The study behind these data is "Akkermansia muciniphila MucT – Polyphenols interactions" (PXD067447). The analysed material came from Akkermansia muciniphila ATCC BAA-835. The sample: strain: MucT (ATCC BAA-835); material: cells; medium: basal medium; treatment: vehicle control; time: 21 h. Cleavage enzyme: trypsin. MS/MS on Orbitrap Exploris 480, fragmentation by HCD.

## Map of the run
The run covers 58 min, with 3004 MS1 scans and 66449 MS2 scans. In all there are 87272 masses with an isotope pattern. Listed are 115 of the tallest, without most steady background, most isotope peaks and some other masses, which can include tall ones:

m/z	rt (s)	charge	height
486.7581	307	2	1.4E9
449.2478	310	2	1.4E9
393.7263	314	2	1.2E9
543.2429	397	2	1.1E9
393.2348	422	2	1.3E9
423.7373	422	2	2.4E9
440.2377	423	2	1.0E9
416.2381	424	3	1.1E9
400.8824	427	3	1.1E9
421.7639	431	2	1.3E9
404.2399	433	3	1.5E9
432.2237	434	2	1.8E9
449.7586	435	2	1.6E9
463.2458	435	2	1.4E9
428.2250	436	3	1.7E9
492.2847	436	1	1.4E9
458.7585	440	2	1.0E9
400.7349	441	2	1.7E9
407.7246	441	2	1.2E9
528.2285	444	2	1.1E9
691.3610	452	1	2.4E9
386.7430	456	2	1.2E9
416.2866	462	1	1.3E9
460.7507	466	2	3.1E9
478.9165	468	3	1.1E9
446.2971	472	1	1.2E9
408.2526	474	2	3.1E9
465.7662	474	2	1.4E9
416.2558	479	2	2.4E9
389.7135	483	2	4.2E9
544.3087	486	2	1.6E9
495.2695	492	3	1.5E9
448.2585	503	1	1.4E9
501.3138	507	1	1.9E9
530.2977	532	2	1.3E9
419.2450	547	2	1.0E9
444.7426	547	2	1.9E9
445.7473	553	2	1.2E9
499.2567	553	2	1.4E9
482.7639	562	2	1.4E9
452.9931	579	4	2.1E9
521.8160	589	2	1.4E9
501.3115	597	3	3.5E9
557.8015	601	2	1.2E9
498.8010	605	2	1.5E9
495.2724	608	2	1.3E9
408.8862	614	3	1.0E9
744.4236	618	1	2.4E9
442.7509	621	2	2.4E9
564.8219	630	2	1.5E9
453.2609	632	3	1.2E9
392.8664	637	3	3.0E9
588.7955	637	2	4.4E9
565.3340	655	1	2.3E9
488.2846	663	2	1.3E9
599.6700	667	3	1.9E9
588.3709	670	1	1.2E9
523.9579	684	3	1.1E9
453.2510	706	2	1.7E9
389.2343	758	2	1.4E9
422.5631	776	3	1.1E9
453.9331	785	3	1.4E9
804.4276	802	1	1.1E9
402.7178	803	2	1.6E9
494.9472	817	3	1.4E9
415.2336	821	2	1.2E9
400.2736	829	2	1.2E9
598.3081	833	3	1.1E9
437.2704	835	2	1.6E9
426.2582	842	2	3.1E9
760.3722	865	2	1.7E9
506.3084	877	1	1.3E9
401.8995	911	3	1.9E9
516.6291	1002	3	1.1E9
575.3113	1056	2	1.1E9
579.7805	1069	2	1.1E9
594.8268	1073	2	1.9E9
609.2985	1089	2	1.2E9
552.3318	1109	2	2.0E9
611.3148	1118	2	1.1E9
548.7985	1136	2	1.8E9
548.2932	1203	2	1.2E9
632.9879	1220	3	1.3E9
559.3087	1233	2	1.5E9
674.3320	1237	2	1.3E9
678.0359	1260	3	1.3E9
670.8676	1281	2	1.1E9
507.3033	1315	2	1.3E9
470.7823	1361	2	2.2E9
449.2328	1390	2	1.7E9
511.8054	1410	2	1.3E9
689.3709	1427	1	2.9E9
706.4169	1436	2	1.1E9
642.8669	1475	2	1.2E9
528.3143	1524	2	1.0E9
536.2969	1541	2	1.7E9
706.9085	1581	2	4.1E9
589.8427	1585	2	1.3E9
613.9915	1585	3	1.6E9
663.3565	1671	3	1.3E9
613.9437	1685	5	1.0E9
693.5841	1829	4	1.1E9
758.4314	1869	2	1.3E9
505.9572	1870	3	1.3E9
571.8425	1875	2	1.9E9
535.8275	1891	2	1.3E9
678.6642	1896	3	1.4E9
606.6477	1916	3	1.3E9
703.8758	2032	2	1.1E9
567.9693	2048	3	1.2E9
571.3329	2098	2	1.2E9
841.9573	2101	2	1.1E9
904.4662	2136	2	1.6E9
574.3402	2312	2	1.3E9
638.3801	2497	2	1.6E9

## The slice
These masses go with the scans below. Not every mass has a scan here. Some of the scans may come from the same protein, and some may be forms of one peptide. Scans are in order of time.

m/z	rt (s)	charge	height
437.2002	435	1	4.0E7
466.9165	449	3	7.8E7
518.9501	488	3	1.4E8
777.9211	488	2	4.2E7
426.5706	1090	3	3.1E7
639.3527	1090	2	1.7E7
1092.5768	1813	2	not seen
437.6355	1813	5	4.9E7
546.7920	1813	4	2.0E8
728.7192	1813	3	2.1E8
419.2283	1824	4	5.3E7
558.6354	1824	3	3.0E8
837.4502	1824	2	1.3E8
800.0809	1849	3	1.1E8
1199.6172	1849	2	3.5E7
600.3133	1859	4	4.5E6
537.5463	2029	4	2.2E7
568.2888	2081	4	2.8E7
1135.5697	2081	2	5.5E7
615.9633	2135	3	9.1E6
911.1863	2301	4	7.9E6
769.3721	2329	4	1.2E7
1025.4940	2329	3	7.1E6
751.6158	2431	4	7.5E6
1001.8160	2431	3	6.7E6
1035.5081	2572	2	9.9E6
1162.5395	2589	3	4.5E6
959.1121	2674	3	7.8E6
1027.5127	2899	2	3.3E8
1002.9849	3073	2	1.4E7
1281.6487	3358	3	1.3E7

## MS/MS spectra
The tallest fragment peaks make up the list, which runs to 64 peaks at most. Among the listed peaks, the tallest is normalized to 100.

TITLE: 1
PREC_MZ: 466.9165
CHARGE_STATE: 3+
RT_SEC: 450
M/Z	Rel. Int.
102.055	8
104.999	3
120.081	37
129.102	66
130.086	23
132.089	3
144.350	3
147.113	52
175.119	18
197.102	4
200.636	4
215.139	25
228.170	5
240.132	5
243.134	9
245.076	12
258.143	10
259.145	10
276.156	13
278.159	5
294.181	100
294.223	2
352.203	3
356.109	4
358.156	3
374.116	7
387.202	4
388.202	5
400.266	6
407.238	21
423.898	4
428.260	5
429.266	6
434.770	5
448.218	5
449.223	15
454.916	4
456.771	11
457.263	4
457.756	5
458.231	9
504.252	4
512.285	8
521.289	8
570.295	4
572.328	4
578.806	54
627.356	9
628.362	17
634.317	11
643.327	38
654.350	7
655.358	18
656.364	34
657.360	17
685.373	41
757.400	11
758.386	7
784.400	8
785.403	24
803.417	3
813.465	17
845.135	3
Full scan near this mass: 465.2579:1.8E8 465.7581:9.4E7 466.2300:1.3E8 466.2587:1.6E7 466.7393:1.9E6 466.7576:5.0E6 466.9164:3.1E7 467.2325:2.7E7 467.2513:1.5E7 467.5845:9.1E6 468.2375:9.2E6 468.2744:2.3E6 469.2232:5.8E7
Plausible peptides:
  LEDEVKGGGNPKR 99%
Source protein: Phosphoenolpyruvate carboxykinase [GTP] (pckG, B2URF0)
Fragment assignments: {"Imm-E": 102.055, "y1": 175.119, "y3^2+": 200.636, "a2": 215.139, "b2": 243.134, "int. EDE-H2O": 356.109, "int. EDE": 374.116, "y3": 400.266, "y8^2+": 407.238, "y9^2+": 456.771, "y10-H2O^2+": 512.285, "y10^2+": 521.289, "y11-NH3^2+": 570.295, "y11^2+": 578.806, "y12-H2O^2+": 634.317, "y12^2+": 643.327, "y7": 685.373, "y8": 813.465}

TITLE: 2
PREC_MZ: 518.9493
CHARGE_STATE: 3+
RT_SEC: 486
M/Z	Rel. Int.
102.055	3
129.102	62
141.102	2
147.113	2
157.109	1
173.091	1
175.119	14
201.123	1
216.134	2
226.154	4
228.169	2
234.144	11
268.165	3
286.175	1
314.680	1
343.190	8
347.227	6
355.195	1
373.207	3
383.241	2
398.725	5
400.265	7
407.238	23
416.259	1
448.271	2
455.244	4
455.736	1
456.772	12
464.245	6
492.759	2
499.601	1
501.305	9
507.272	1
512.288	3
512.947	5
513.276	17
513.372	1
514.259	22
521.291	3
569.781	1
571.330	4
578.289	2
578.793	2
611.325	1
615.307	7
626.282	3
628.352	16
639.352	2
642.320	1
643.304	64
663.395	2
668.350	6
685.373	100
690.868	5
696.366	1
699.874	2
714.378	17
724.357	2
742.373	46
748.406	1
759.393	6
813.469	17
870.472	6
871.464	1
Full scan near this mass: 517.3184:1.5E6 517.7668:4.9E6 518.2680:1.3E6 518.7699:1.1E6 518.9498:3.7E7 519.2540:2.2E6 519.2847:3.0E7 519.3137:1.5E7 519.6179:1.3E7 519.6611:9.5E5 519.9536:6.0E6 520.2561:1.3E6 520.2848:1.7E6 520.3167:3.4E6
Relative to scan 1, the neutral mass is about 156.10 Da heavier. Recurring here: that scan's y1, y3, y7, y8, y8^2+, y9^2+ and y10^2+.
Plausible peptides:
  RLEDEVKGGGNPKR 99%
Source protein: Phosphoenolpyruvate carboxykinase [GTP] (pckG, B2URF0)
Fragment assignments: {"Imm-E": 102.055, "y1-H2O": 157.109, "y1": 175.119, "int. PK": 226.154, "int. VK": 228.169, "y6^2+": 314.680, "y7^2+": 343.190, "y3-NH3": 383.241, "y8-NH3^2+": 398.725, "y3": 400.265, "y8^2+": 407.238, "b8-H2O^2+": 455.244, "b8-NH3^2+": 455.736, "y9^2+": 456.772, "b8^2+": 464.245, "b9^2+": 492.759, "y10-H2O^2+": 512.288, "prec-H2O^3+": 512.947, "prec-NH3^3+": 513.276, "b4": 514.259, "y10^2+": 521.291, "b11-NH3^2+": 569.781, "y5": 571.330, "b11^2+": 578.289, "b11^2+ iso1": 578.793, "y6-NH3": 611.325, "a5": 615.307, "b5-NH3": 626.282, "y6": 628.352, "b5": 643.304, "y7-NH3": 668.350, "y7": 685.373, "b13^2+": 690.868, "y13^2+": 699.874, "a6": 714.378, "b6-H2O": 724.357, "b6": 742.373, "y8": 813.469, "b7": 870.472}

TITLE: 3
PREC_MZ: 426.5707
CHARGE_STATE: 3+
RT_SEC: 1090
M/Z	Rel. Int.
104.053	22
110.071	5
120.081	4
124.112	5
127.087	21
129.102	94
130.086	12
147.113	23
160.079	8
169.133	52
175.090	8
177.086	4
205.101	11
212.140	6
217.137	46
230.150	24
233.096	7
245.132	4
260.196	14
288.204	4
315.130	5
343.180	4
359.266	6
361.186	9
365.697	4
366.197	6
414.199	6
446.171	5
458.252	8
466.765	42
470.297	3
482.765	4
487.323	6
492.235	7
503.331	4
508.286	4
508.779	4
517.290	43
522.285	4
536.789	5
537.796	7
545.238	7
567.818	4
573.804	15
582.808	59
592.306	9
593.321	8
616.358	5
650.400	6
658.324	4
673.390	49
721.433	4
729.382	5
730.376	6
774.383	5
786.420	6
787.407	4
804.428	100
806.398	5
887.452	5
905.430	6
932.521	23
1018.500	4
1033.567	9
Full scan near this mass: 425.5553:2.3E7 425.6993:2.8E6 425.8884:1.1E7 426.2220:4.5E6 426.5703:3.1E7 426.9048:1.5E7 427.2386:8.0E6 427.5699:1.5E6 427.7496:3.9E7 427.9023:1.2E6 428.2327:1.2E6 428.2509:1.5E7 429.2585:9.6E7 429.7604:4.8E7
Plausible peptides:
  IMTKMGEQVLK 99%
Source protein: Phosphoenolpyruvate carboxykinase [GTP] (pckG, B2URF0)
Fragment assignments: {"Imm-M": 104.053, "y1-H2O": 129.102, "y1-NH3": 130.086, "y1": 147.113, "int. MT-CO": 205.101, "int. TK-H2O": 212.140, "a2": 217.137, "int. TK": 230.150, "int. MT": 233.096, "b2": 245.132, "y2": 260.196, "int. GEQ": 315.130, "y3": 359.266, "int. GEQV": 414.199, "int. MGEQ": 446.171, "y8-NH3^2+": 458.252, "y8^2+": 466.765, "y4-NH3": 470.297, "y4": 487.323, "y9-H2O^2+": 508.286, "y9-NH3^2+": 508.779, "y9^2+": 517.290, "y10-H2O^2+": 573.804, "y10^2+": 582.808, "y5": 616.358, "y6": 673.390, "y7-H2O": 786.420, "y7-NH3": 787.407, "y7": 804.428, "y8": 932.521, "b9": 1018.500, "y9": 1033.567}

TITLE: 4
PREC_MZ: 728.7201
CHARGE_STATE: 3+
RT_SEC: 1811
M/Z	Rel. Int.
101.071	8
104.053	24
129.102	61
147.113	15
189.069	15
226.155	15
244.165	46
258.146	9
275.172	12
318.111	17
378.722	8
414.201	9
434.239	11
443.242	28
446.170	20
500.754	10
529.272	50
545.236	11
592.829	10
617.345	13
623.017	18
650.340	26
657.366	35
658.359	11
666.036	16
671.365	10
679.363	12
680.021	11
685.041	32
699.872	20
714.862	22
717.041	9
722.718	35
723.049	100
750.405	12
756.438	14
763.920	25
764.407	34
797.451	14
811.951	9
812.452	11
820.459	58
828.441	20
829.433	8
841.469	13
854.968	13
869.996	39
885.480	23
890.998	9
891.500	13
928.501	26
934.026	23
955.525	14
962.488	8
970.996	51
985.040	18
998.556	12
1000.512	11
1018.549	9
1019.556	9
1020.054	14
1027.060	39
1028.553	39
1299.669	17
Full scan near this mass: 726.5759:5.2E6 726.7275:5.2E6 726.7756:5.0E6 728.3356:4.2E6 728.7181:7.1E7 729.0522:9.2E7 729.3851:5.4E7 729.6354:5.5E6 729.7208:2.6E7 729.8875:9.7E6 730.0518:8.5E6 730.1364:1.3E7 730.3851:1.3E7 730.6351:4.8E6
Plausible peptides:
  MGEQVLKRLEDEVKGGGNPK 99%
Source protein: Phosphoenolpyruvate carboxykinase [GTP] (pckG, B2URF0)
Fragment assignments: {"Imm-Q": 101.071, "Imm-M": 104.053, "y1-H2O": 129.102, "y1": 147.113, "b2": 189.069, "y2-H2O": 226.155, "y2": 244.165, "b3": 318.111, "y8^2+": 378.722, "int. GEQV": 414.201, "y9-H2O^2+": 434.239, "y9^2+": 443.242, "b4": 446.170, "y10^2+": 500.754, "y6": 529.272, "b5": 545.236, "b10^2+": 592.829, "y17^3+": 623.017, "b11^2+": 650.340, "y7": 657.366, "y18^3+": 666.036, "y19^3+": 685.041, "y13^2+": 699.872, "b12^2+": 714.862, "prec-H2O^3+": 722.718, "prec-NH3^3+": 723.049, "y8": 756.438, "y14^2+": 763.920, "y15-NH3^2+": 811.951, "y15-NH3^2+ iso1": 812.452, "y15^2+": 820.459, "b14^2+": 828.441, "y16^2+": 869.996, "y9": 885.480, "y17^2+": 934.026, "b18-NH3^2+": 962.488, "b18^2+": 970.996, "y18^2+": 998.556, "y10": 1000.512, "y19-NH3^2+": 1018.549, "y19^2+": 1027.060, "b11": 1299.669}

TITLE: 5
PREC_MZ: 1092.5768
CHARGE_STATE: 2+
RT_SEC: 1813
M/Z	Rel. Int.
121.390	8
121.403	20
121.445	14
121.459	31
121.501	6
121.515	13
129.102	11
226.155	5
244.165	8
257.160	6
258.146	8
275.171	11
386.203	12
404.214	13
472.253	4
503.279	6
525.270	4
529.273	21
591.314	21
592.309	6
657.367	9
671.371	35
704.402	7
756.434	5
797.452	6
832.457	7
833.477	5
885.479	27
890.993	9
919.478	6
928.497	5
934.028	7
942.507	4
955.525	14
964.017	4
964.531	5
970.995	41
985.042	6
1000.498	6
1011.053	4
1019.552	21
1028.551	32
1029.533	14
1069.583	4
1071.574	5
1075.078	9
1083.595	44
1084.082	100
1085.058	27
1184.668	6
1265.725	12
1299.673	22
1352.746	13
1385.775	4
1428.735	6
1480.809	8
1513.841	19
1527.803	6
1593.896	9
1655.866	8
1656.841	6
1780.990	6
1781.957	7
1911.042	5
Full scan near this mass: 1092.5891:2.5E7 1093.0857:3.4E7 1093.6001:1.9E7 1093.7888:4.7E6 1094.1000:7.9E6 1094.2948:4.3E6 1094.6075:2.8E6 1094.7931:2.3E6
Same neutral mass as scan 4, at another charge and at about the same time. Recurring here: scan 4's b18^2+, y2, y6, y7, y8, y9, y10 and y17^2+.
Plausible peptides:
  MGEQVLKRLEDEVKGGGNPK 90%
Source protein: Phosphoenolpyruvate carboxykinase [GTP] (pckG, B2URF0)
Fragment assignments: {"y1-H2O": 129.102, "y2-H2O": 226.155, "y2": 244.165, "y5": 472.253, "y6": 529.273, "y7": 657.367, "y8": 756.434, "y9": 885.479, "y17^2+": 934.028, "b8": 942.507, "b18^2+": 970.995, "y10": 1000.498, "prec-NH3^2+": 1084.082, "b10": 1184.668, "b11": 1299.673, "b12": 1428.735, "b13": 1527.803, "b14": 1655.866}
Likely interfering peptide: KSLFDIQSPVRIEPAVEQK, 2+, precursor 1092.61. Ions: y2 275.171, y3 404.214, y4 503.279, b5 591.314, y6 671.371, b6 704.402, b7 832.457, y11 1265.725, y12 1352.746, y13 1480.809, b13 1513.841, y14 1593.896, b16 1780.990

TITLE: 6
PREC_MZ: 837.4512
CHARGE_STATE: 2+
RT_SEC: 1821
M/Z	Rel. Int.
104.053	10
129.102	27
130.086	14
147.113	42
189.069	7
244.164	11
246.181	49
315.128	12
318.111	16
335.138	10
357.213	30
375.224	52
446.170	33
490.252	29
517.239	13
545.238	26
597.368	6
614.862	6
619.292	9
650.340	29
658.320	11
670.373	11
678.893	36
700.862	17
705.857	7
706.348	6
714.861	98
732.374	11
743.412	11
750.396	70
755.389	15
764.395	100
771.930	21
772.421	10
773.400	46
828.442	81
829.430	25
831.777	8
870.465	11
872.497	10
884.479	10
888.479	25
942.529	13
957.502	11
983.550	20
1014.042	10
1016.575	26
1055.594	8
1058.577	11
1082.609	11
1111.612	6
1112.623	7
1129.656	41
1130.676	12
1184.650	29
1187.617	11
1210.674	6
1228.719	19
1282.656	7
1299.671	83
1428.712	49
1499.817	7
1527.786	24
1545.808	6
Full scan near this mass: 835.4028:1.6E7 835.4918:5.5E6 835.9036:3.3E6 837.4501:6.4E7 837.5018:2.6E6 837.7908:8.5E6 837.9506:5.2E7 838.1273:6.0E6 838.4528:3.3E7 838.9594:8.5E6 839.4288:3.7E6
Relative to scan 4, this peptide measures about 510.25 Da lighter. Recurring here: scan 4's b2, b3, b4, b5, b11, b11^2+, b12^2+ and y1. Moved by the same mass, divided by the ion's charge: that scan's y8 to 246.181 (y2 here), y9 to 375.224 (y3 here), y10 to 490.252 (y4 here), y16^2+ to 614.862 (y10^2+ here), y17^2+ to 678.893 (y11^2+ here).
Plausible peptides:
  MGEQVLKRLEDEVK 99%
Source protein: Phosphoenolpyruvate carboxykinase [GTP] (pckG, B2URF0)
Fragment assignments: {"Imm-M": 104.053, "y1-H2O": 129.102, "y1-NH3": 130.086, "y1": 147.113, "b2": 189.069, "y2": 246.181, "int. GEQ": 315.128, "b3": 318.111, "y3-H2O": 357.213, "y3": 375.224, "b4": 446.170, "y4": 490.252, "b5": 545.238, "y10^2+": 614.862, "y5": 619.292, "b11^2+": 650.340, "b6": 658.320, "y11-NH3^2+": 670.373, "y11^2+": 678.893, "b12-H2O^2+": 705.857, "b12-NH3^2+": 706.348, "b12^2+": 714.861, "y6": 732.374, "y12^2+": 743.412, "b13-H2O^2+": 755.389, "b13^2+": 764.395, "y13^2+": 771.930, "prec-H2O^2+": 828.442, "y7-H2O": 870.465, "y7": 888.479, "b8": 942.529, "y8": 1016.575, "b9": 1055.594, "y9-NH3": 1112.623, "y9": 1129.656, "b10": 1184.650, "y10": 1228.719, "b11-NH3": 1282.656, "b11": 1299.671, "b12": 1428.712, "b13": 1527.786}

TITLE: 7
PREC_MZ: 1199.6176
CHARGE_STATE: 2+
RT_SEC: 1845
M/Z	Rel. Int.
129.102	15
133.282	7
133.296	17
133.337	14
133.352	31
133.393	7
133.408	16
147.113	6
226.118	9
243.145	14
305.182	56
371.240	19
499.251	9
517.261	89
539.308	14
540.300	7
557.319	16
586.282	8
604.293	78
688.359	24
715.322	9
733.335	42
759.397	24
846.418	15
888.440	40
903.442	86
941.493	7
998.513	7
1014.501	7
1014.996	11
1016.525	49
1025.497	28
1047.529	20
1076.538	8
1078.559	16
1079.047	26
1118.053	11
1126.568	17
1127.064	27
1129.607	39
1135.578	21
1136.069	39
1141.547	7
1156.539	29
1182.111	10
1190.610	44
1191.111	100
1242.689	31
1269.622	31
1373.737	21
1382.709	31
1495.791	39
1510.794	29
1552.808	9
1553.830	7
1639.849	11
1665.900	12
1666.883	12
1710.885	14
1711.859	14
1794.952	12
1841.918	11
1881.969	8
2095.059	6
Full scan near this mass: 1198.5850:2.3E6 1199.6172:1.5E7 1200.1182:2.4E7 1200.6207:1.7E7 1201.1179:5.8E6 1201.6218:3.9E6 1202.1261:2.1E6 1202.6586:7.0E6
Plausible peptides:
  KNKWMAEHMLLLGIESPDGTK 99%
Source protein: Phosphoenolpyruvate carboxykinase [GTP] (pckG, B2URF0)
Fragment assignments: {"y1-H2O": 129.102, "y1": 147.113, "b2-NH3": 226.118, "b2": 243.145, "y3": 305.182, "b3": 371.240, "y5-H2O": 499.251, "y5": 517.261, "b4-H2O": 539.308, "b4": 557.319, "y6-H2O": 586.282, "y6": 604.293, "b5": 688.359, "y7-H2O": 715.322, "y7": 733.335, "b6": 759.397, "y8": 846.418, "b7": 888.440, "y9": 903.442, "b16^2+": 941.493, "y10-H2O": 998.513, "y18^2+": 1014.501, "y18^2+ iso1": 1014.996, "y10": 1016.525, "b8": 1025.497, "b18^2+": 1047.529, "b20-NH3^2+": 1118.053, "b20^2+": 1126.568, "y20-NH3^2+": 1127.064, "y11": 1129.607, "y20^2+": 1135.578, "b9": 1156.539, "prec-H2O^2+": 1190.610, "prec-NH3^2+": 1191.111, "y12": 1242.689, "b10": 1269.622, "y13": 1373.737, "b11": 1382.709, "b12": 1495.791, "y14": 1510.794, "b13": 1552.808, "y15": 1639.849, "b14": 1665.900, "y16": 1710.885, "b15": 1794.952, "y17": 1841.918, "b16": 1881.969}

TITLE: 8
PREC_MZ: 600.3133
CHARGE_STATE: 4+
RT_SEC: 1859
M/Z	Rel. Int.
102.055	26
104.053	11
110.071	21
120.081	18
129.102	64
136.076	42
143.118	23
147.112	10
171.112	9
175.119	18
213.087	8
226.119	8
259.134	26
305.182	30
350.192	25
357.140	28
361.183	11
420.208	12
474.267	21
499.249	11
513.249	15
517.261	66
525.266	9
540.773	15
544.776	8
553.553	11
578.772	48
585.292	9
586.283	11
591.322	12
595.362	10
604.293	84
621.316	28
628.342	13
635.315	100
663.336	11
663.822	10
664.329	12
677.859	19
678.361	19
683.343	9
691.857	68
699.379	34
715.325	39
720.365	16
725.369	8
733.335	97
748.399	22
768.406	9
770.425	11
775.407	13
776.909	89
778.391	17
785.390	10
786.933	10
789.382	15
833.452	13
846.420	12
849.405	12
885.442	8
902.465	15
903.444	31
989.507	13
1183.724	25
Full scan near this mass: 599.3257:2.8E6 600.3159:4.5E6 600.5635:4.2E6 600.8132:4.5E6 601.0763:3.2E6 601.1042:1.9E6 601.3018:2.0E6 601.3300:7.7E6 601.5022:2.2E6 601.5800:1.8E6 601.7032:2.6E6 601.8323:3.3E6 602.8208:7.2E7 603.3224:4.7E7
Same neutral mass as scan 7, at another charge and at about the same time. Recurring here: scan 7's y1, y3, y5, y6, y7, y8 and y9.
Plausible peptides:
  KNKWMAEHMLLLGIESPDGTK 99%
Source protein: Phosphoenolpyruvate carboxykinase [GTP] (pckG, B2URF0)
Fragment assignments: {"Imm-E": 102.055, "Imm-M": 104.053, "Imm-H": 110.071, "y1-H2O": 129.102, "int. LG-CO": 143.118, "y1": 147.112, "int. LG": 171.112, "int. PD": 213.087, "b2-NH3": 226.119, "y5^2+": 259.134, "y3": 305.182, "int. SPDG": 357.140, "y4": 420.208, "y5-H2O": 499.249, "b8^2+": 513.249, "y5": 517.261, "b9^2+": 578.772, "y6-H2O": 586.283, "y6": 604.293, "b10^2+": 635.315, "y13-H2O^2+": 678.361, "b11-NH3^2+": 683.343, "b11^2+": 691.857, "y7-H2O": 715.325, "y7": 733.335, "b12^2+": 748.399, "b13^2+": 776.909, "b14^2+": 833.452, "y8": 846.420, "y9": 903.444}

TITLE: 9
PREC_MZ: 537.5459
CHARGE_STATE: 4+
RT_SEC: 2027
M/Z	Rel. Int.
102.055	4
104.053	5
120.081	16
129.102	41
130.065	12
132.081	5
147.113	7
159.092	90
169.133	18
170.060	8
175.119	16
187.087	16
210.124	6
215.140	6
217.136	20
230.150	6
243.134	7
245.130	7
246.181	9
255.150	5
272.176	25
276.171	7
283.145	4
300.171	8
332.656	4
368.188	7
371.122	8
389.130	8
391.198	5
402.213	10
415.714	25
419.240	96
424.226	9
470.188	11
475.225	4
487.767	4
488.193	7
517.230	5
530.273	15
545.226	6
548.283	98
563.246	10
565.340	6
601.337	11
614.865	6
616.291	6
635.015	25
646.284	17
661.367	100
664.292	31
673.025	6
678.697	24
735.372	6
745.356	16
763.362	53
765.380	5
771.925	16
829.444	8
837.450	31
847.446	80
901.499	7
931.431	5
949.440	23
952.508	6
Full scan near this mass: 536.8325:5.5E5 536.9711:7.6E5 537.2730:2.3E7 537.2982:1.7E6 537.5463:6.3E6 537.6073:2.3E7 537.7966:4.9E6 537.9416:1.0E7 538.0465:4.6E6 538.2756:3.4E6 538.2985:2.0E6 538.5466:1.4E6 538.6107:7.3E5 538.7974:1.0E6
Compared with scan 6, this peptide measures about 473.27 Da heavier. Recurring here: scan 6's y1, y2, y10^2+ and y13^2+.
Plausible peptides:
  IMTKMGEQVLKRLEDEVK 99%
Source protein: Phosphoenolpyruvate carboxykinase [GTP] (pckG, B2URF0)
Fragment assignments: {"Imm-E": 102.055, "Imm-M": 104.053, "y1-H2O": 129.102, "y1": 147.113, "a2": 217.136, "b2": 245.130, "y2": 246.181, "y9^2+": 565.340, "y15^3+": 601.337, "y10^2+": 614.865, "y16^3+": 635.015, "y17^3+": 678.697, "y13^2+": 771.925, "b14^2+": 829.444, "y14^2+": 837.450, "y15^2+": 901.499}

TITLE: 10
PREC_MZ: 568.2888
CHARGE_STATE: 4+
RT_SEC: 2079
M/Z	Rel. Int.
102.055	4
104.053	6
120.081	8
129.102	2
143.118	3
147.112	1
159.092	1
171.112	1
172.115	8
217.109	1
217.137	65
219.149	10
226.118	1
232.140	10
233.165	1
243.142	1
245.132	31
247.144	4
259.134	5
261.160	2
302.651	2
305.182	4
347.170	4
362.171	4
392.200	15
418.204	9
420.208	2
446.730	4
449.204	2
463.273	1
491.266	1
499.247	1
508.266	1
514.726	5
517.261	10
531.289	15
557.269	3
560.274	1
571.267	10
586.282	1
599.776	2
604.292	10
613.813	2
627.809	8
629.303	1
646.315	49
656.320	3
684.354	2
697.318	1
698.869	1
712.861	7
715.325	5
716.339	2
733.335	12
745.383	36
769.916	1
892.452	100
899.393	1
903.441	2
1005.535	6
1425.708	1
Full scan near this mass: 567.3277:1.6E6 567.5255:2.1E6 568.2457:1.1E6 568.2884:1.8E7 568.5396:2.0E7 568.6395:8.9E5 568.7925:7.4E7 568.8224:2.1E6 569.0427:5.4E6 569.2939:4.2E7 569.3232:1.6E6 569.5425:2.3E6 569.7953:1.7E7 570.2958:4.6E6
Relative to scan 7, the neutral mass is about 128.09 Da lighter. The peaks in common include that scan's y1, y3, y5, y6, y7 and y9. Moved by the same mass: that scan's b3 to 243.142 (b2 here).
Plausible peptides:
  NKWMAEHMLLLGIESPDGTK 99%
Source protein: Phosphoenolpyruvate carboxykinase [GTP] (pckG, B2URF0)
Fragment assignments: {"Imm-E": 102.055, "Imm-M": 104.053, "y1-H2O": 129.102, "y1": 147.112, "Imm-W": 159.092, "b2-NH3": 226.118, "b2": 243.142, "y5^2+": 259.134, "y6^2+": 302.651, "y3": 305.182, "y4": 420.208, "b7^2+": 449.204, "y5-H2O": 499.247, "b8^2+": 514.726, "y5": 517.261, "b9^2+": 571.267, "y6-H2O": 586.282, "y6": 604.292, "b10^2+": 627.809, "b11^2+": 684.354, "b12^2+": 712.861, "y7-H2O": 715.325, "y7": 733.335, "y9": 903.441}
Likely interfering peptide: MIFVDLADGR, 2+, precursor 568.79. Ions: y2 232.140, b2 245.132, y3 347.170, b3 392.200, y4 418.204, b4 491.266, y5 531.289, y6 646.315, y7 745.383, y8 892.452, y9 1005.535

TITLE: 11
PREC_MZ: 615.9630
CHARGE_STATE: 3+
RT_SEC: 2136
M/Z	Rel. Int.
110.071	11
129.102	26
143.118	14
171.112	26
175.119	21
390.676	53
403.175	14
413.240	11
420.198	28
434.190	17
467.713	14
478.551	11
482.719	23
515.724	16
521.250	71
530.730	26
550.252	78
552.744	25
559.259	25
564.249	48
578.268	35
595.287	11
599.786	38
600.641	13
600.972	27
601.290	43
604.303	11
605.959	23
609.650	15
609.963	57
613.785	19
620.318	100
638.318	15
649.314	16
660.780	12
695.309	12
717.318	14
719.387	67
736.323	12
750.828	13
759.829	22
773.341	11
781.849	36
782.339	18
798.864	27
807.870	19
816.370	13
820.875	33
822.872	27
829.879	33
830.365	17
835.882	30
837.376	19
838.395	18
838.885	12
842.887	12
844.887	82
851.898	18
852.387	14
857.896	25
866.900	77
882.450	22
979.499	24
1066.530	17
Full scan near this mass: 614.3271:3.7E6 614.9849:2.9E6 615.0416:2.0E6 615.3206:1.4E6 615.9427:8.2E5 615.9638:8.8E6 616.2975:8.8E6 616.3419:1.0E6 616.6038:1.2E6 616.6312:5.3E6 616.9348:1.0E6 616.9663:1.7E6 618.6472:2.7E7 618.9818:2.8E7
Plausible peptides:
  IGIEITDSPYVVTNMR with a calcium ion in place of two protons (+37.947 Da) (unlocalised) 90%
Source protein: Phosphoenolpyruvate carboxykinase [GTP] (pckG, B2URF0)
Fragment assignments: {"a2": 143.118, "b2": 171.112, "y1": 175.119, "y3-NH3": 403.175, "b4": 413.240, "y3": 420.198, "y4": 521.250, "y14^3+": 559.259, "y15^3+": 578.268, "prec-H2O^3+": 609.963, "y5": 620.318, "y11^2+": 660.780, "y12^2+": 717.318, "y6": 719.387, "y13-NH3^2+": 773.341, "y13^2+": 781.849, "y14-NH3^2+": 829.879, "y14^2+": 838.395, "y15-H2O^2+": 857.896, "y15^2+": 866.900, "y7": 882.450, "y8": 979.499, "y9": 1066.530}

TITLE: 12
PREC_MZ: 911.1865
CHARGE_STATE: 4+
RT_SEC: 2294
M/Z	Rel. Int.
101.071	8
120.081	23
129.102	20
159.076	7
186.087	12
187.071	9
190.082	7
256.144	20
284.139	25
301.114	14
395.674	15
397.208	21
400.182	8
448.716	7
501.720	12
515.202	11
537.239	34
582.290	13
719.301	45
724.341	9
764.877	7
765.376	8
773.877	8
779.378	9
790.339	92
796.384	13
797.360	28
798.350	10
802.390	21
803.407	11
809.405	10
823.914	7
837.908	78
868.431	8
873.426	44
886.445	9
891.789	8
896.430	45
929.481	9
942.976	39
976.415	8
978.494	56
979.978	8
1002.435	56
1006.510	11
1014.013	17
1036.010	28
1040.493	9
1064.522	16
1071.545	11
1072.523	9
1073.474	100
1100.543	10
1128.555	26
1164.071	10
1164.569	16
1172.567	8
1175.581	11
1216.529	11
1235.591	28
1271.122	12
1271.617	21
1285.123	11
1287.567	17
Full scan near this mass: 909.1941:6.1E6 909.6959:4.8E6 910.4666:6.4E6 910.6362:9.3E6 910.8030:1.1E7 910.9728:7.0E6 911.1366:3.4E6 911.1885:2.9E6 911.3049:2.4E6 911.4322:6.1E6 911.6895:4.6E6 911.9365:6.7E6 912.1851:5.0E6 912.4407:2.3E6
Plausible peptides:
  RDGYGTFVPCLHTVGAPLADGQVDVPWPC(pam)NEEK 70%
  none of these 30%
Source protein: Phosphoenolpyruvate carboxykinase [GTP] (pckG, B2URF0), if the peptide is right
Fragment assignments: {"Imm-Q": 101.071, "Imm-F": 120.081, "y1-H2O": 129.102, "int. GT": 159.076, "int. GQ": 186.087, "int. AD": 187.071, "int. PW-CO": 256.144, "int. PW": 284.139, "int. DGQ": 301.114, "y6^2+": 395.674, "int. PLAD": 397.208, "int. DGQV": 400.182, "b8^2+": 448.716, "y8^2+": 537.239, "int. PLADGQ": 582.290, "b13^2+": 724.341, "b14-H2O^2+": 764.877, "b14-H2O^2+ iso1": 765.376, "b14^2+": 773.877, "y6": 790.339, "b7": 797.360, "b15^2+": 802.390, "b16^2+": 837.908, "a8": 868.431, "b17^2+": 886.445, "b8": 896.430, "b18^2+": 942.976, "y7": 976.415, "b19^2+": 978.494, "b20^2+": 1036.010, "b21^2+": 1064.522, "y8": 1073.474, "b22^2+": 1128.555, "b24^2+": 1235.591, "b25^2+": 1285.123, "y10": 1287.567}

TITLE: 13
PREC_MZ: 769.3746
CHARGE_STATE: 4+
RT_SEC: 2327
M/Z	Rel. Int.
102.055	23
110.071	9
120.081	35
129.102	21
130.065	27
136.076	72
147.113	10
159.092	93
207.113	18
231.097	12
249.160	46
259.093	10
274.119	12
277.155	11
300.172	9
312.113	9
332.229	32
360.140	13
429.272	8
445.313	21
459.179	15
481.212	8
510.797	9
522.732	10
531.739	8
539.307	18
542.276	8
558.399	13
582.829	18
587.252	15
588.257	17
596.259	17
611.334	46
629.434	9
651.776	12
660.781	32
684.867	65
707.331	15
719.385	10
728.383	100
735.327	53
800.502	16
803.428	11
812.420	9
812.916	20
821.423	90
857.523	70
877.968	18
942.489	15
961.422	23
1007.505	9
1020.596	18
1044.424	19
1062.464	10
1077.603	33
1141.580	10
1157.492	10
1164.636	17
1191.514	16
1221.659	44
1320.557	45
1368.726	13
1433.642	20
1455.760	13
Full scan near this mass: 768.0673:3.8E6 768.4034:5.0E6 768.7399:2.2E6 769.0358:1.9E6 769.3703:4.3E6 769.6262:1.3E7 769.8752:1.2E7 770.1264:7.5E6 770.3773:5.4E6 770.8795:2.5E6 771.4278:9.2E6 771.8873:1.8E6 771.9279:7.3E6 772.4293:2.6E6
Plausible peptides:
  YIC(pam)HFPETEEIWSFGSGYGGNALLGKK 70%
  none of these 30%
Source protein: Phosphoenolpyruvate carboxykinase [GTP] (pckG, B2URF0), if the peptide is right
Fragment assignments: {"Imm-E": 102.055, "Imm-H": 110.071, "Imm-F": 120.081, "y1-H2O": 129.102, "Imm-Y": 136.076, "y1": 147.113, "Imm-W": 159.092, "int. ET": 231.097, "a2": 249.160, "int. EE": 259.093, "int. WS": 274.119, "b2": 277.155, "int. IW": 300.172, "int. C(pam)H": 312.113, "y3": 332.229, "int. ETE": 360.140, "y4": 445.313, "int. C(pam)HF": 459.179, "b7^2+": 481.212, "y10^2+": 510.797, "b8-H2O^2+": 522.732, "b8^2+": 531.739, "y11^2+": 539.307, "y5": 558.399, "b9-H2O^2+": 587.252, "b4": 588.257, "b9^2+": 596.259, "y13^2+": 611.334, "y6": 629.434, "b10-H2O^2+": 651.776, "b10^2+": 660.781, "y14^2+": 684.867, "a5": 707.331, "y15-H2O^2+": 719.385, "y15^2+": 728.383, "b5": 735.327, "y8": 800.502, "y16-H2O^2+": 812.420, "y16-NH3^2+": 812.916, "y16^2+": 821.423, "y9": 857.523, "y17^2+": 877.968, "y18^2+": 942.489, "b7": 961.422, "b8": 1062.464, "y11": 1077.603, "b20-H2O^2+": 1157.492, "y12": 1164.636, "b9": 1191.514, "y13": 1221.659, "b10": 1320.557, "y14": 1368.726, "b11": 1433.642, "y15": 1455.760}

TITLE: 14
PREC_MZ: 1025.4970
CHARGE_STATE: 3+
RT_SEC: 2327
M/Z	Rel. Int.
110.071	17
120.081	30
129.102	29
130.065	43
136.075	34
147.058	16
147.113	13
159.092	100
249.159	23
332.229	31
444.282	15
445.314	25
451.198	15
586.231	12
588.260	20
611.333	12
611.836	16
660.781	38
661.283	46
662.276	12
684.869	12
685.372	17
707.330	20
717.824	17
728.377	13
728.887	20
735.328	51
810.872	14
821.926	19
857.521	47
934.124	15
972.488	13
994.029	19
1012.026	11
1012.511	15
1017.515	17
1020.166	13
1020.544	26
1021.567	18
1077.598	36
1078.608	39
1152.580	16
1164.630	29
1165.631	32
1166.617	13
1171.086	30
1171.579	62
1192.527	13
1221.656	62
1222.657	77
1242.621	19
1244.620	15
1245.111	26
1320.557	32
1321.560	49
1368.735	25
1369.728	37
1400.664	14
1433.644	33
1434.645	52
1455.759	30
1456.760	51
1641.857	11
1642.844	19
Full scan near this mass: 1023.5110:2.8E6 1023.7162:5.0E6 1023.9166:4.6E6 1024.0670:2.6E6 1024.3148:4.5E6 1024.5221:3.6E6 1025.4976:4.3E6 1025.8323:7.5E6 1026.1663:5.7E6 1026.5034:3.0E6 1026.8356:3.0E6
Plausible peptides:
  YIC(pam)HFPETEEIWSFGSGYGGNALLGKK 70%
  none of these 30%
Source protein: Phosphoenolpyruvate carboxykinase [GTP] (pckG, B2URF0), if the peptide is right
Fragment assignments: {"Imm-H": 110.071, "Imm-F": 120.081, "y1-H2O": 129.102, "Imm-Y": 136.075, "y1": 147.113, "Imm-W": 159.092, "a2": 249.159, "y3": 332.229, "y4": 445.314, "b3": 451.198, "b4": 588.260, "y13^2+": 611.333, "y13^2+ iso1": 611.836, "b10^2+": 660.781, "b10^2+ iso1": 661.283, "y14^2+": 684.869, "y14^2+ iso1": 685.372, "a5": 707.330, "y15^2+": 728.377, "b5": 735.328, "y9": 857.521, "y11": 1077.598, "y11 iso1": 1078.608, "y12": 1164.630, "y12 iso1": 1165.631, "y13": 1221.656, "y13 iso1": 1222.657, "b10": 1320.557, "b10 iso1": 1321.560, "y14": 1368.735, "y14 iso1": 1369.728, "b11": 1433.644, "b11 iso1": 1434.645, "y15": 1455.759, "y15 iso1": 1456.760, "y16": 1641.857}

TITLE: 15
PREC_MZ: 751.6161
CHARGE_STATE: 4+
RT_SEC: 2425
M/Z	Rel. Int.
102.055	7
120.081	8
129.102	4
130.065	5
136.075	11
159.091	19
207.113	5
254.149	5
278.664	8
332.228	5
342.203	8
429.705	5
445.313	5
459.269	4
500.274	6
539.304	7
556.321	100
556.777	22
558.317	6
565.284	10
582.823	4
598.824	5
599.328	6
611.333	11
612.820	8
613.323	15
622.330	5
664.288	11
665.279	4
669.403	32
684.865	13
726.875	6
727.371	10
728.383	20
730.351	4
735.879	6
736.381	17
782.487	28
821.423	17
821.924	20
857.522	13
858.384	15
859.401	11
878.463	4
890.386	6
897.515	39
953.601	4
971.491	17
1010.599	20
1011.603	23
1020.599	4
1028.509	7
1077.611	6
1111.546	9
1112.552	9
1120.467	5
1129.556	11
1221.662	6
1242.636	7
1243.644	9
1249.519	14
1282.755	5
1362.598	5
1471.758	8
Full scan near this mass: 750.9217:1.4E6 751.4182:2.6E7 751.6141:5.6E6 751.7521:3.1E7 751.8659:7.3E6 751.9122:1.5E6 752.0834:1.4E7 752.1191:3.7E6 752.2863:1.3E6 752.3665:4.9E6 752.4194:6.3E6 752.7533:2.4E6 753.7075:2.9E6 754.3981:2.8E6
Plausible peptides:
  YICHFPETEEIWSFGSGYGGNALLGKK 99%
Source protein: Phosphoenolpyruvate carboxykinase [GTP] (pckG, B2URF0)
Fragment assignments: {"Imm-E": 102.055, "Imm-F": 120.081, "y1-H2O": 129.102, "Imm-Y": 136.075, "Imm-W": 159.091, "y3": 332.228, "y4": 445.313, "y11^2+": 539.304, "y12^2+": 582.823, "y13^2+": 611.333, "b5": 664.288, "y14^2+": 684.865, "y15^2+": 728.383, "y16^2+": 821.423, "y16^2+ iso1": 821.924, "y9": 857.522, "b7": 890.386, "y10": 1020.599, "y11": 1077.611, "b9": 1120.467, "y13": 1221.662, "b10": 1249.519, "b11": 1362.598}
Likely interfering peptide: ATTDRANQIGTLLDILPGQVR, 3+, precursor 751.42. Ions: y4 459.269, y5 556.321, y6 669.403, b7 730.351, y7 782.487, y8 897.515, b9 971.491, y9 1010.599, b10 1028.509, b11 1129.556, b12 1242.636

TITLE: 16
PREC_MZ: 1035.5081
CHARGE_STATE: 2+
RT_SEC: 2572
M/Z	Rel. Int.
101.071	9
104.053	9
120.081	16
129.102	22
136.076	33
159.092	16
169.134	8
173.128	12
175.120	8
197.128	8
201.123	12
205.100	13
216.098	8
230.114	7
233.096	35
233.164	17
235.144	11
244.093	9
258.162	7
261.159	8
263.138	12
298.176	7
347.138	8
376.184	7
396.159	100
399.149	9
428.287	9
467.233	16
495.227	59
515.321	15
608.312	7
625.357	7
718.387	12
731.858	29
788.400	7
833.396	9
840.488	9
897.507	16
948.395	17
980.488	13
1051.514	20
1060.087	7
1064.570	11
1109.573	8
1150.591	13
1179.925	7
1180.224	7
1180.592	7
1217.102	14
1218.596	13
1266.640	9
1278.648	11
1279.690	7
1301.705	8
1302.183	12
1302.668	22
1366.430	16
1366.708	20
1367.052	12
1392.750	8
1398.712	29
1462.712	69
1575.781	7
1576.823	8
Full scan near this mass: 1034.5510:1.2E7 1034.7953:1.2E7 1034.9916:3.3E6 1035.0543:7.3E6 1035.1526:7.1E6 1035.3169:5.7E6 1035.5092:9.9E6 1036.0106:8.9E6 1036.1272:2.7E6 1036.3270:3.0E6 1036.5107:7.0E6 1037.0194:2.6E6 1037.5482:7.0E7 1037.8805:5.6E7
Plausible peptides:
  TMYVIPFC(pam)M(ox)GPLDSPLAK 90%
Source protein: Phosphoenolpyruvate carboxykinase [GTP] (pckG, B2URF0)
Fragment assignments: {"Imm-M": 104.053, "Imm-F": 120.081, "y1-H2O": 129.102, "Imm-Y": 136.076, "y2-NH3": 201.123, "a2": 205.100, "b2": 233.096, "int. YV-CO": 235.144, "int. YV": 263.138, "int. SPL": 298.176, "b3": 396.159, "y4": 428.287, "a4": 467.233, "b4": 495.227, "y5": 515.321, "b5": 608.312, "y13^2+": 731.858, "y14^2+": 788.400, "y8": 840.488, "y9": 897.507, "y11": 1218.596, "y13-CH4SO": 1398.712, "y13": 1462.712, "y14": 1575.781}

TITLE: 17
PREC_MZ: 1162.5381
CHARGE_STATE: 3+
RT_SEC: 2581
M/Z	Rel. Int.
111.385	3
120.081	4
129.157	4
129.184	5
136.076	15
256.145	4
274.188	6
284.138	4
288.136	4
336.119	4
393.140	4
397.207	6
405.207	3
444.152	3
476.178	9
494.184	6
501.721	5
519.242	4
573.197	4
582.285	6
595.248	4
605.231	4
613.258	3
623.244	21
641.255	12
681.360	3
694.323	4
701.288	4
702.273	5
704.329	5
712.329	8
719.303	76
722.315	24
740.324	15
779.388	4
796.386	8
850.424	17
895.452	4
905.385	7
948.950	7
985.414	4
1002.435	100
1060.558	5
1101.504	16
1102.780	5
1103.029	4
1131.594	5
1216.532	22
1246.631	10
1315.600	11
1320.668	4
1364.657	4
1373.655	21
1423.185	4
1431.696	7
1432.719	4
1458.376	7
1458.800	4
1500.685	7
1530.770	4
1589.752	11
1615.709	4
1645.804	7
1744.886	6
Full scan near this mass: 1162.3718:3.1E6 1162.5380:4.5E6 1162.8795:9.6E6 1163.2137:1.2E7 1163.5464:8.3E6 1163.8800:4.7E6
Plausible peptides:
  DGYGTFVPC(pam)LHTVGAPLADGQVDVPWPCNEEK 35%
  none of these 65%
Source protein: Phosphoenolpyruvate carboxykinase [GTP] (pckG, B2URF0), if the peptide is right
Fragment assignments: {"Imm-F": 120.081, "Imm-Y": 136.076, "int. PW-CO": 256.145, "int. PW": 284.138, "int. C(pam)L": 288.136, "b3": 336.119, "b4": 393.140, "int. PLAD": 397.207, "int. PCNE": 444.152, "b5-H2O": 476.178, "b5": 494.184, "y8^2+": 501.721, "y4": 519.242, "int. PCNEE": 573.197, "int. PLADGQ": 582.285, "a6": 613.258, "b6-H2O": 623.244, "b6": 641.255, "y6-H2O": 701.288, "y6-NH3": 702.273, "a7": 712.329, "y6": 719.303, "b7-H2O": 722.315, "b7": 740.324, "y7": 905.385, "y17^2+": 948.950, "y8-NH3": 985.414, "y8": 1002.435, "y9": 1101.504, "y10": 1216.532, "y11": 1315.600, "y25-H2O^2+": 1364.657, "y25^2+": 1373.655, "y26^2+": 1423.185, "y13": 1500.685, "b15": 1589.752, "y14": 1615.709}

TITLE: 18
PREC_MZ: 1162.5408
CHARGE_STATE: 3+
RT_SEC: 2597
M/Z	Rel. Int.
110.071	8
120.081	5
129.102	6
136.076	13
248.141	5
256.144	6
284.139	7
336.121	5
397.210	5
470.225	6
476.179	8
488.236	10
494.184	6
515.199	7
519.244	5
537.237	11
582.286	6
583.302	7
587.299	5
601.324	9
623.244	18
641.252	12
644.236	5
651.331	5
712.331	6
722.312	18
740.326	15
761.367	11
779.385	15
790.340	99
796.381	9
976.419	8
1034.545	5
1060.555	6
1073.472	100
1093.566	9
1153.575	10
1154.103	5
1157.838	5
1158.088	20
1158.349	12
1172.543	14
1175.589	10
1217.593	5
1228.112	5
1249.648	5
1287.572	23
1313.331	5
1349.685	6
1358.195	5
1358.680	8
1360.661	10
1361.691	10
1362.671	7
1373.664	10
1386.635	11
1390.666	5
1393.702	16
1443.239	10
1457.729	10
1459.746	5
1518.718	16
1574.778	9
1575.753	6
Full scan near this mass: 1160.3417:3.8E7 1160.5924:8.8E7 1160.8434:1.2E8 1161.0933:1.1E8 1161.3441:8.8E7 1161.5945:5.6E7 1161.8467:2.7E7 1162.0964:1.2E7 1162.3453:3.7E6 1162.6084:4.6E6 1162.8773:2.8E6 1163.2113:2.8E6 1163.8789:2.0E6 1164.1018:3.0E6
Plausible peptides:
  DGYGTFVPCLHTVGAPLADGQVDVPWPC(pam)NEEK 40%
  none of these 60%
Source protein: Phosphoenolpyruvate carboxykinase [GTP] (pckG, B2URF0), if the peptide is right
Fragment assignments: {"Imm-H": 110.071, "Imm-F": 120.081, "y1-H2O": 129.102, "Imm-Y": 136.076, "int. PW-CO": 256.144, "int. PW": 284.139, "b3": 336.121, "int. PLAD": 397.210, "b5-H2O": 476.179, "b5": 494.184, "y4": 519.244, "y8^2+": 537.237, "int. PLADGQ": 582.286, "b6-H2O": 623.244, "b6": 641.252, "int. PC(pam)NEE": 644.236, "int. PCLHTV": 651.331, "a7": 712.331, "b7-H2O": 722.312, "b7": 740.326, "y6": 790.340, "y7": 976.419, "y8": 1073.472, "y9": 1172.543, "y10": 1287.572, "y25^2+": 1373.664, "y11": 1386.635, "b13": 1390.666, "b15": 1518.718, "y29^2+": 1575.753}

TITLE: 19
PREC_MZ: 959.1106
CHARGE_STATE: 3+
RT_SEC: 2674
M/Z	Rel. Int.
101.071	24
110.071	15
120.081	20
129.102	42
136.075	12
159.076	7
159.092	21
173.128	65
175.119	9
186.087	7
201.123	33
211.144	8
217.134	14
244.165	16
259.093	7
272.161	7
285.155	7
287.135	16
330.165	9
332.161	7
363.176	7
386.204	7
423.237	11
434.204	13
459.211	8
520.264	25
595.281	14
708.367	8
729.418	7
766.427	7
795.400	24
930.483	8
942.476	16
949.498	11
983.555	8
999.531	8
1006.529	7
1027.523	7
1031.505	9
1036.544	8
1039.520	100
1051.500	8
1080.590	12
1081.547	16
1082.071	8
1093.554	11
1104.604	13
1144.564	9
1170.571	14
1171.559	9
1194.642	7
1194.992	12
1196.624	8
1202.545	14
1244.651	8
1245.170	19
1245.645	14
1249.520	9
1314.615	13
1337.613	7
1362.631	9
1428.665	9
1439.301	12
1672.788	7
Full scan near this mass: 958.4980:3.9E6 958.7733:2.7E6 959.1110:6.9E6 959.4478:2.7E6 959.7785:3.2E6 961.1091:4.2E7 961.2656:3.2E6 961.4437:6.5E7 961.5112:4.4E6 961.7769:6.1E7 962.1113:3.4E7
Plausible peptides:
  TVEEEADWKNPFNGSMPFSLGDTFR selected as M+1 90%
Source protein: Ice-binding protein C-terminal domain-containing protein (Amuc_1560, B2ULJ4)
Fragment assignments: {"Imm-F": 120.081, "Imm-W": 159.092, "a2": 173.128, "y1": 175.119, "b2": 201.123, "int. EE": 259.093, "b3": 330.165, "int. PFS": 332.161, "y3": 423.237, "b4": 459.211, "y9^2+": 520.264, "y5": 595.281, "y6": 708.367, "y7": 795.400, "y8": 942.476, "y9": 1039.520, "y10": 1170.571, "b10": 1202.545, "y12": 1314.615, "y23^2+": 1337.613, "y13": 1428.665, "y15": 1672.788}

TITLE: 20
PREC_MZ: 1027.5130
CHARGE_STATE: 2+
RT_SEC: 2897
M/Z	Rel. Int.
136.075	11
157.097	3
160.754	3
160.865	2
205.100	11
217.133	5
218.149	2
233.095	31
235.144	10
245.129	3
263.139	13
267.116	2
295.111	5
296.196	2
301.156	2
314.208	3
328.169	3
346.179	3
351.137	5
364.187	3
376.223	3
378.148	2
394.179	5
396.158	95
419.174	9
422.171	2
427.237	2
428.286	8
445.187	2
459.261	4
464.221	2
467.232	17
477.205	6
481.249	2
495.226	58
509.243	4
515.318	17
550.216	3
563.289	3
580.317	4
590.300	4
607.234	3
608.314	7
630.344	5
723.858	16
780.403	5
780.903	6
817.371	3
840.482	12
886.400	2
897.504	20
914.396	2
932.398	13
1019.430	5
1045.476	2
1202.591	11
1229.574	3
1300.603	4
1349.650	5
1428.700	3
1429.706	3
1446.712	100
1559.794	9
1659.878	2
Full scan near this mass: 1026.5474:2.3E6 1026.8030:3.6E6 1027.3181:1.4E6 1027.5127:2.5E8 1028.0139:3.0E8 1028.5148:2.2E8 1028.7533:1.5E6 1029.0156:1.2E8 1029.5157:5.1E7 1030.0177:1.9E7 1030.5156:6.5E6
Against scan 16, this peptide measures about 15.99 Da lighter. Shared peaks include scan 16's b2, b3, b4, b5, y4, y5, y8 and y9. Shifted by that mass, divided by the ion's charge: that scan's y11 to 1202.591, y13 to 1446.712, y13^2+ to 723.858, y14 to 1559.794, y14^2+ to 780.403.
Plausible peptides:
  TMYVIPFC(pam)MGPLDSPLAK 70%
  none of these 30%
Source protein: Phosphoenolpyruvate carboxykinase [GTP] (pckG, B2URF0), if the peptide is right
Fragment assignments: {"Imm-Y": 136.075, "a2": 205.100, "int. PF-CO": 217.133, "y2": 218.149, "b2": 233.095, "int. YV-CO": 235.144, "int. PF": 245.129, "int. YV": 263.139, "int. MY-CO": 267.116, "int. MY": 295.111, "y3-NH3": 314.208, "int. YVI": 376.223, "b3-H2O": 378.148, "int. MYV": 394.179, "b3": 396.158, "int. PFC(pam)": 419.174, "y4": 428.286, "a4": 467.232, "b4": 495.226, "y5": 515.318, "int. PFC(pam)M": 550.216, "a5": 580.317, "b5-H2O": 590.300, "int. PFC(pam)MG": 607.234, "b5": 608.314, "y6": 630.344, "y13^2+": 723.858, "y14^2+": 780.403, "y14^2+ iso1": 780.903, "y8": 840.482, "y9": 897.504, "y11": 1202.591, "y12": 1349.650, "y13-H2O": 1428.700, "y13-H2O iso1": 1429.706, "y13": 1446.712, "y14": 1559.794}

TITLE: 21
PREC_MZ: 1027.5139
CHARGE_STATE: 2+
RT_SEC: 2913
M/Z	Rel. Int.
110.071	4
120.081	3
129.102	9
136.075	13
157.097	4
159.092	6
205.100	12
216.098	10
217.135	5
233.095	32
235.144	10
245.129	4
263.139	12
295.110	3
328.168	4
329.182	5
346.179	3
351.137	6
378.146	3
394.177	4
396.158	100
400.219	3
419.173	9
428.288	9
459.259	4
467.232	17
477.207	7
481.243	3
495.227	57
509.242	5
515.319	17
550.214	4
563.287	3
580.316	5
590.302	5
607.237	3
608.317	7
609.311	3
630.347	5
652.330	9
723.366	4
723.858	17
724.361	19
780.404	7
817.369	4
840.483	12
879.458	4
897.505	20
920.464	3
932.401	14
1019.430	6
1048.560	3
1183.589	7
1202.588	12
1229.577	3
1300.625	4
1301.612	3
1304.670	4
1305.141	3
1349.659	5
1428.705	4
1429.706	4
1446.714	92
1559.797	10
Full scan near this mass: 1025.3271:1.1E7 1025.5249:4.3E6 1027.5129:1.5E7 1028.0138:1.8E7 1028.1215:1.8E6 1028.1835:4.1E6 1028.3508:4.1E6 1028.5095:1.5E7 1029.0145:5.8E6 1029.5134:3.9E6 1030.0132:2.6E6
Compared with scan 16, the neutral mass is about 15.99 Da lighter. Shared peaks include that scan's b2, b3, b4, b5, y4, y5, y8 and y9. Moved by the same mass, divided by the ion's charge: scan 16's y11 to 1202.588, y13 to 1446.714, y13^2+ to 723.858, y14 to 1559.797, y14^2+ to 780.404.
Plausible peptides:
  TMYVIPFC(pam)MGPLDSPLAK 70%
  none of these 30%
Source protein: Phosphoenolpyruvate carboxykinase [GTP] (pckG, B2URF0), if the peptide is right
Fragment assignments: {"Imm-F": 120.081, "y1-H2O": 129.102, "Imm-Y": 136.075, "a2": 205.100, "int. PF-CO": 217.135, "b2": 233.095, "int. YV-CO": 235.144, "int. PF": 245.129, "int. YV": 263.139, "int. MY": 295.110, "b3-H2O": 378.146, "int. MYV": 394.177, "b3": 396.158, "int. PFC(pam)": 419.173, "y4": 428.288, "a4": 467.232, "b4": 495.227, "y5": 515.319, "int. PFC(pam)M": 550.214, "a5": 580.316, "b5-H2O": 590.302, "int. PFC(pam)MG": 607.237, "b5": 608.317, "y6": 630.347, "y13^2+": 723.858, "y13^2+ iso1": 724.361, "y14^2+": 780.404, "y8": 840.483, "y9": 897.505, "y11": 1202.588, "y12": 1349.659, "y13-H2O": 1428.705, "y13-H2O iso1": 1429.706, "y13": 1446.714, "y14": 1559.797}

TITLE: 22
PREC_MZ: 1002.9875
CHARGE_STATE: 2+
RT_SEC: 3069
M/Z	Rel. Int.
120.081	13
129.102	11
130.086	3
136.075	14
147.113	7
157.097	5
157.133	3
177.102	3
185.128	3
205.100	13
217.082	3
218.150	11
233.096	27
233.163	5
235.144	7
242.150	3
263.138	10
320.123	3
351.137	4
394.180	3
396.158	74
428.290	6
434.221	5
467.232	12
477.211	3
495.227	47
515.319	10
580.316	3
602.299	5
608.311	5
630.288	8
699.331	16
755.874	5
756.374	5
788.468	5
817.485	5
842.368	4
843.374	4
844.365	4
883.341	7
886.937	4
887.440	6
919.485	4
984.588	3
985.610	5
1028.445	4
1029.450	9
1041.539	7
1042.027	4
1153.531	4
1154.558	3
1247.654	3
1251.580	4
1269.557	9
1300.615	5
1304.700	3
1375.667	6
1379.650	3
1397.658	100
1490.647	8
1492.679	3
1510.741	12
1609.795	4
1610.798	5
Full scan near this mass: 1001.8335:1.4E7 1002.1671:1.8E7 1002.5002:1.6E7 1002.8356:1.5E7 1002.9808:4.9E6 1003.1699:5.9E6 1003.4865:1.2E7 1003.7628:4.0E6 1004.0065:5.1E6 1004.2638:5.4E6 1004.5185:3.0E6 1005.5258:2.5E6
Relative to scan 16, the neutral mass is about 65.04 Da lighter. Shared peaks include that scan's b2, b3, b4, b5, y4 and y5. Moved by the same mass, divided by the ion's charge: that scan's y11 to 1153.531, y13 to 1397.658, y13^2+ to 699.331, y14 to 1510.741, y14^2+ to 755.874.
Plausible peptides:
  TMYVIPFCMGPLDSPLAK + a sodium ion in place of a proton (+21.982 Da) (site open) 90%
Source protein: Phosphoenolpyruvate carboxykinase [GTP] (pckG, B2URF0)
Fragment assignments: {"Imm-F": 120.081, "y1-H2O": 129.102, "y1-NH3": 130.086, "Imm-Y": 136.075, "y1": 147.113, "int. LA-CO": 157.133, "int. LA": 185.128, "a2": 205.100, "y2": 218.150, "b2": 233.096, "int. YV-CO": 235.144, "int. YV": 263.138, "int. MYV": 394.180, "b3": 396.158, "y4": 428.290, "a4": 467.232, "b4": 495.227, "y5": 515.319, "a5": 580.316, "b5": 608.311, "y13^2+": 699.331, "y14^2+": 755.874, "y14^2+ iso1": 756.374, "y16^2+": 886.937, "y16^2+ iso1": 887.440, "y9": 919.485, "y11": 1153.531, "y12": 1300.615, "y13-H2O": 1379.650, "y13": 1397.658, "b13": 1490.647, "y14": 1510.741, "y15": 1609.795, "y15 iso1": 1610.798}

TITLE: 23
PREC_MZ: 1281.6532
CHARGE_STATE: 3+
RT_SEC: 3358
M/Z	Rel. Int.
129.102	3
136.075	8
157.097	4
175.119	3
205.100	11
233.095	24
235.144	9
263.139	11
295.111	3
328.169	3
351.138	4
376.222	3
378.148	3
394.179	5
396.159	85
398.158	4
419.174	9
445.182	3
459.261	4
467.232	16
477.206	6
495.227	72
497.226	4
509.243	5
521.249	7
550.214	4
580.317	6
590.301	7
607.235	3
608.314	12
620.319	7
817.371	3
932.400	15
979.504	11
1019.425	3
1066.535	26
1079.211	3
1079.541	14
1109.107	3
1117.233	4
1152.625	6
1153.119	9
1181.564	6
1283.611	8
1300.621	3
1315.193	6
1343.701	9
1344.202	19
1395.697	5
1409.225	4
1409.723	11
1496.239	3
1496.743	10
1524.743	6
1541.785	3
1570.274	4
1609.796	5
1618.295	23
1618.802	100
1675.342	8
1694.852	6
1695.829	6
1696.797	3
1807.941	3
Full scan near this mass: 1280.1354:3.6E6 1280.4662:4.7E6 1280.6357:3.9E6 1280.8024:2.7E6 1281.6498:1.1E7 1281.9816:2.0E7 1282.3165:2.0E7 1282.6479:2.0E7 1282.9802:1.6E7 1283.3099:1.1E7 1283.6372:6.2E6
Against scan 16, the neutral mass is about 1772.94 Da heavier. Recurring here: that scan's b2, b3, b4 and b5. Moved by the same mass, divided by the ion's charge: that scan's y13^2+ to 1618.295 (y29^2+ here).
Plausible peptides:
  TMYVIPFC(pam)MGPLDSPLAKIGIEITDSPYVVTNMR 90%
Source protein: Phosphoenolpyruvate carboxykinase [GTP] (pckG, B2URF0)
Fragment assignments: {"Imm-Y": 136.075, "y1": 175.119, "a2": 205.100, "b2": 233.095, "int. YV-CO": 235.144, "int. YV": 263.139, "int. MY": 295.111, "int. YVI": 376.222, "b3-H2O": 378.148, "int. MYV": 394.179, "b3": 396.159, "int. PFC(pam)": 419.174, "int. PYVV": 459.261, "a4": 467.232, "b4": 495.227, "y4": 521.249, "int. PFC(pam)M": 550.214, "a5": 580.317, "b5-H2O": 590.301, "int. PFC(pam)MG": 607.235, "b5": 608.314, "y5": 620.319, "y8": 979.504, "y9": 1066.535, "y20^2+": 1109.107, "y21^2+": 1152.625, "y21^2+ iso1": 1153.119, "y10": 1181.564, "y24^2+": 1315.193, "y25^2+": 1343.701, "y25^2+ iso1": 1344.202, "y12": 1395.697, "y26^2+": 1409.225, "y26^2+ iso1": 1409.723, "y27^2+": 1496.239, "y27^2+ iso1": 1496.743, "y13": 1524.743, "y29-NH3^2+": 1609.796, "y29^2+": 1618.295, "y15": 1694.852, "y16": 1807.941}

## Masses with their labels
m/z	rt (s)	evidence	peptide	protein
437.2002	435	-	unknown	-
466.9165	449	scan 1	LEDEVKGGGNPKR	pckG
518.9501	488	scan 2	RLEDEVKGGGNPKR	pckG
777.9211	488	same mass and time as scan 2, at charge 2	RLEDEVKGGGNPKR	pckG
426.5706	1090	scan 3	IMTKMGEQVLK	pckG
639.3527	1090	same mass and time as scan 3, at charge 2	IMTKMGEQVLK	pckG
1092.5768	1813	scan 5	MGEQVLKRLEDEVKGGGNPK	pckG
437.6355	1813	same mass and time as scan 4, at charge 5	MGEQVLKRLEDEVKGGGNPK	pckG
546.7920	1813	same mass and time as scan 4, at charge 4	MGEQVLKRLEDEVKGGGNPK	pckG
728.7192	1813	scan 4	MGEQVLKRLEDEVKGGGNPK	pckG
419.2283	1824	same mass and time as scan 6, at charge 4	MGEQVLKRLEDEVK	pckG
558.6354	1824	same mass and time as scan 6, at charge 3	MGEQVLKRLEDEVK	pckG
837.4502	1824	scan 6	MGEQVLKRLEDEVK	pckG
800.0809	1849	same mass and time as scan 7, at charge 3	KNKWMAEHMLLLGIESPDGTK	pckG
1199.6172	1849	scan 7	KNKWMAEHMLLLGIESPDGTK	pckG
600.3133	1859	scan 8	KNKWMAEHMLLLGIESPDGTK	pckG
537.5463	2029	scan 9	IMTKMGEQVLKRLEDEVK	pckG
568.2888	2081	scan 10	NKWMAEHMLLLGIESPDGTK	pckG
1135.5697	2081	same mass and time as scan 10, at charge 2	NKWMAEHMLLLGIESPDGTK	pckG
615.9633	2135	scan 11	IGIEITDSPYVVTNMR with a calcium ion in place of two protons (+37.947 Da); the site is not settled	pckG
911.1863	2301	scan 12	RDGYGTFVPCLHTVGAPLADGQVDVPWPC(pam)NEEK (uncertain)	pckG, if the peptide is right
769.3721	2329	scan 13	YIC(pam)HFPETEEIWSFGSGYGGNALLGKK (uncertain)	pckG, if the peptide is right
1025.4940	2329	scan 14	YIC(pam)HFPETEEIWSFGSGYGGNALLGKK (uncertain)	pckG, if the peptide is right
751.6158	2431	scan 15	YICHFPETEEIWSFGSGYGGNALLGKK	pckG
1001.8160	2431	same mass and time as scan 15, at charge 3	YICHFPETEEIWSFGSGYGGNALLGKK	pckG
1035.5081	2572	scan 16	TMYVIPFC(pam)M(ox)GPLDSPLAK	pckG
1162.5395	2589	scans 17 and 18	DGYGTFVPCLHTVGAPLADGQVDVPWPC(pam)NEEK (only a guess)	pckG, if the peptide is right
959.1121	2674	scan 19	TVEEEADWKNPFNGSMPFSLGDTFR selected as M+1	Ice-binding protein C-terminal domain-containing protein (B2ULJ4)
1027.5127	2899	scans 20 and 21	TMYVIPFC(pam)MGPLDSPLAK (uncertain)	pckG, if the peptide is right
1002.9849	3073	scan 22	TMYVIPFCMGPLDSPLAK plus a sodium ion in place of a proton (+21.982 Da), site not determined	pckG
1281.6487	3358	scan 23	TMYVIPFC(pam)MGPLDSPLAKIGIEITDSPYVVTNMR	pckG

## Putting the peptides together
- Scans 1, 2, 3, 4, 5, 6, 7, 8, 9, 10, 11, 15, 16, 22 and 23: 12 peptides of Phosphoenolpyruvate carboxykinase [GTP] (pckG, B2URF0). These scans cover residues 113-171, 204-230 and 243-263 of its 608 residues. Scans 12, 13, 14, 17, 18, 20 and 21 may belong here too.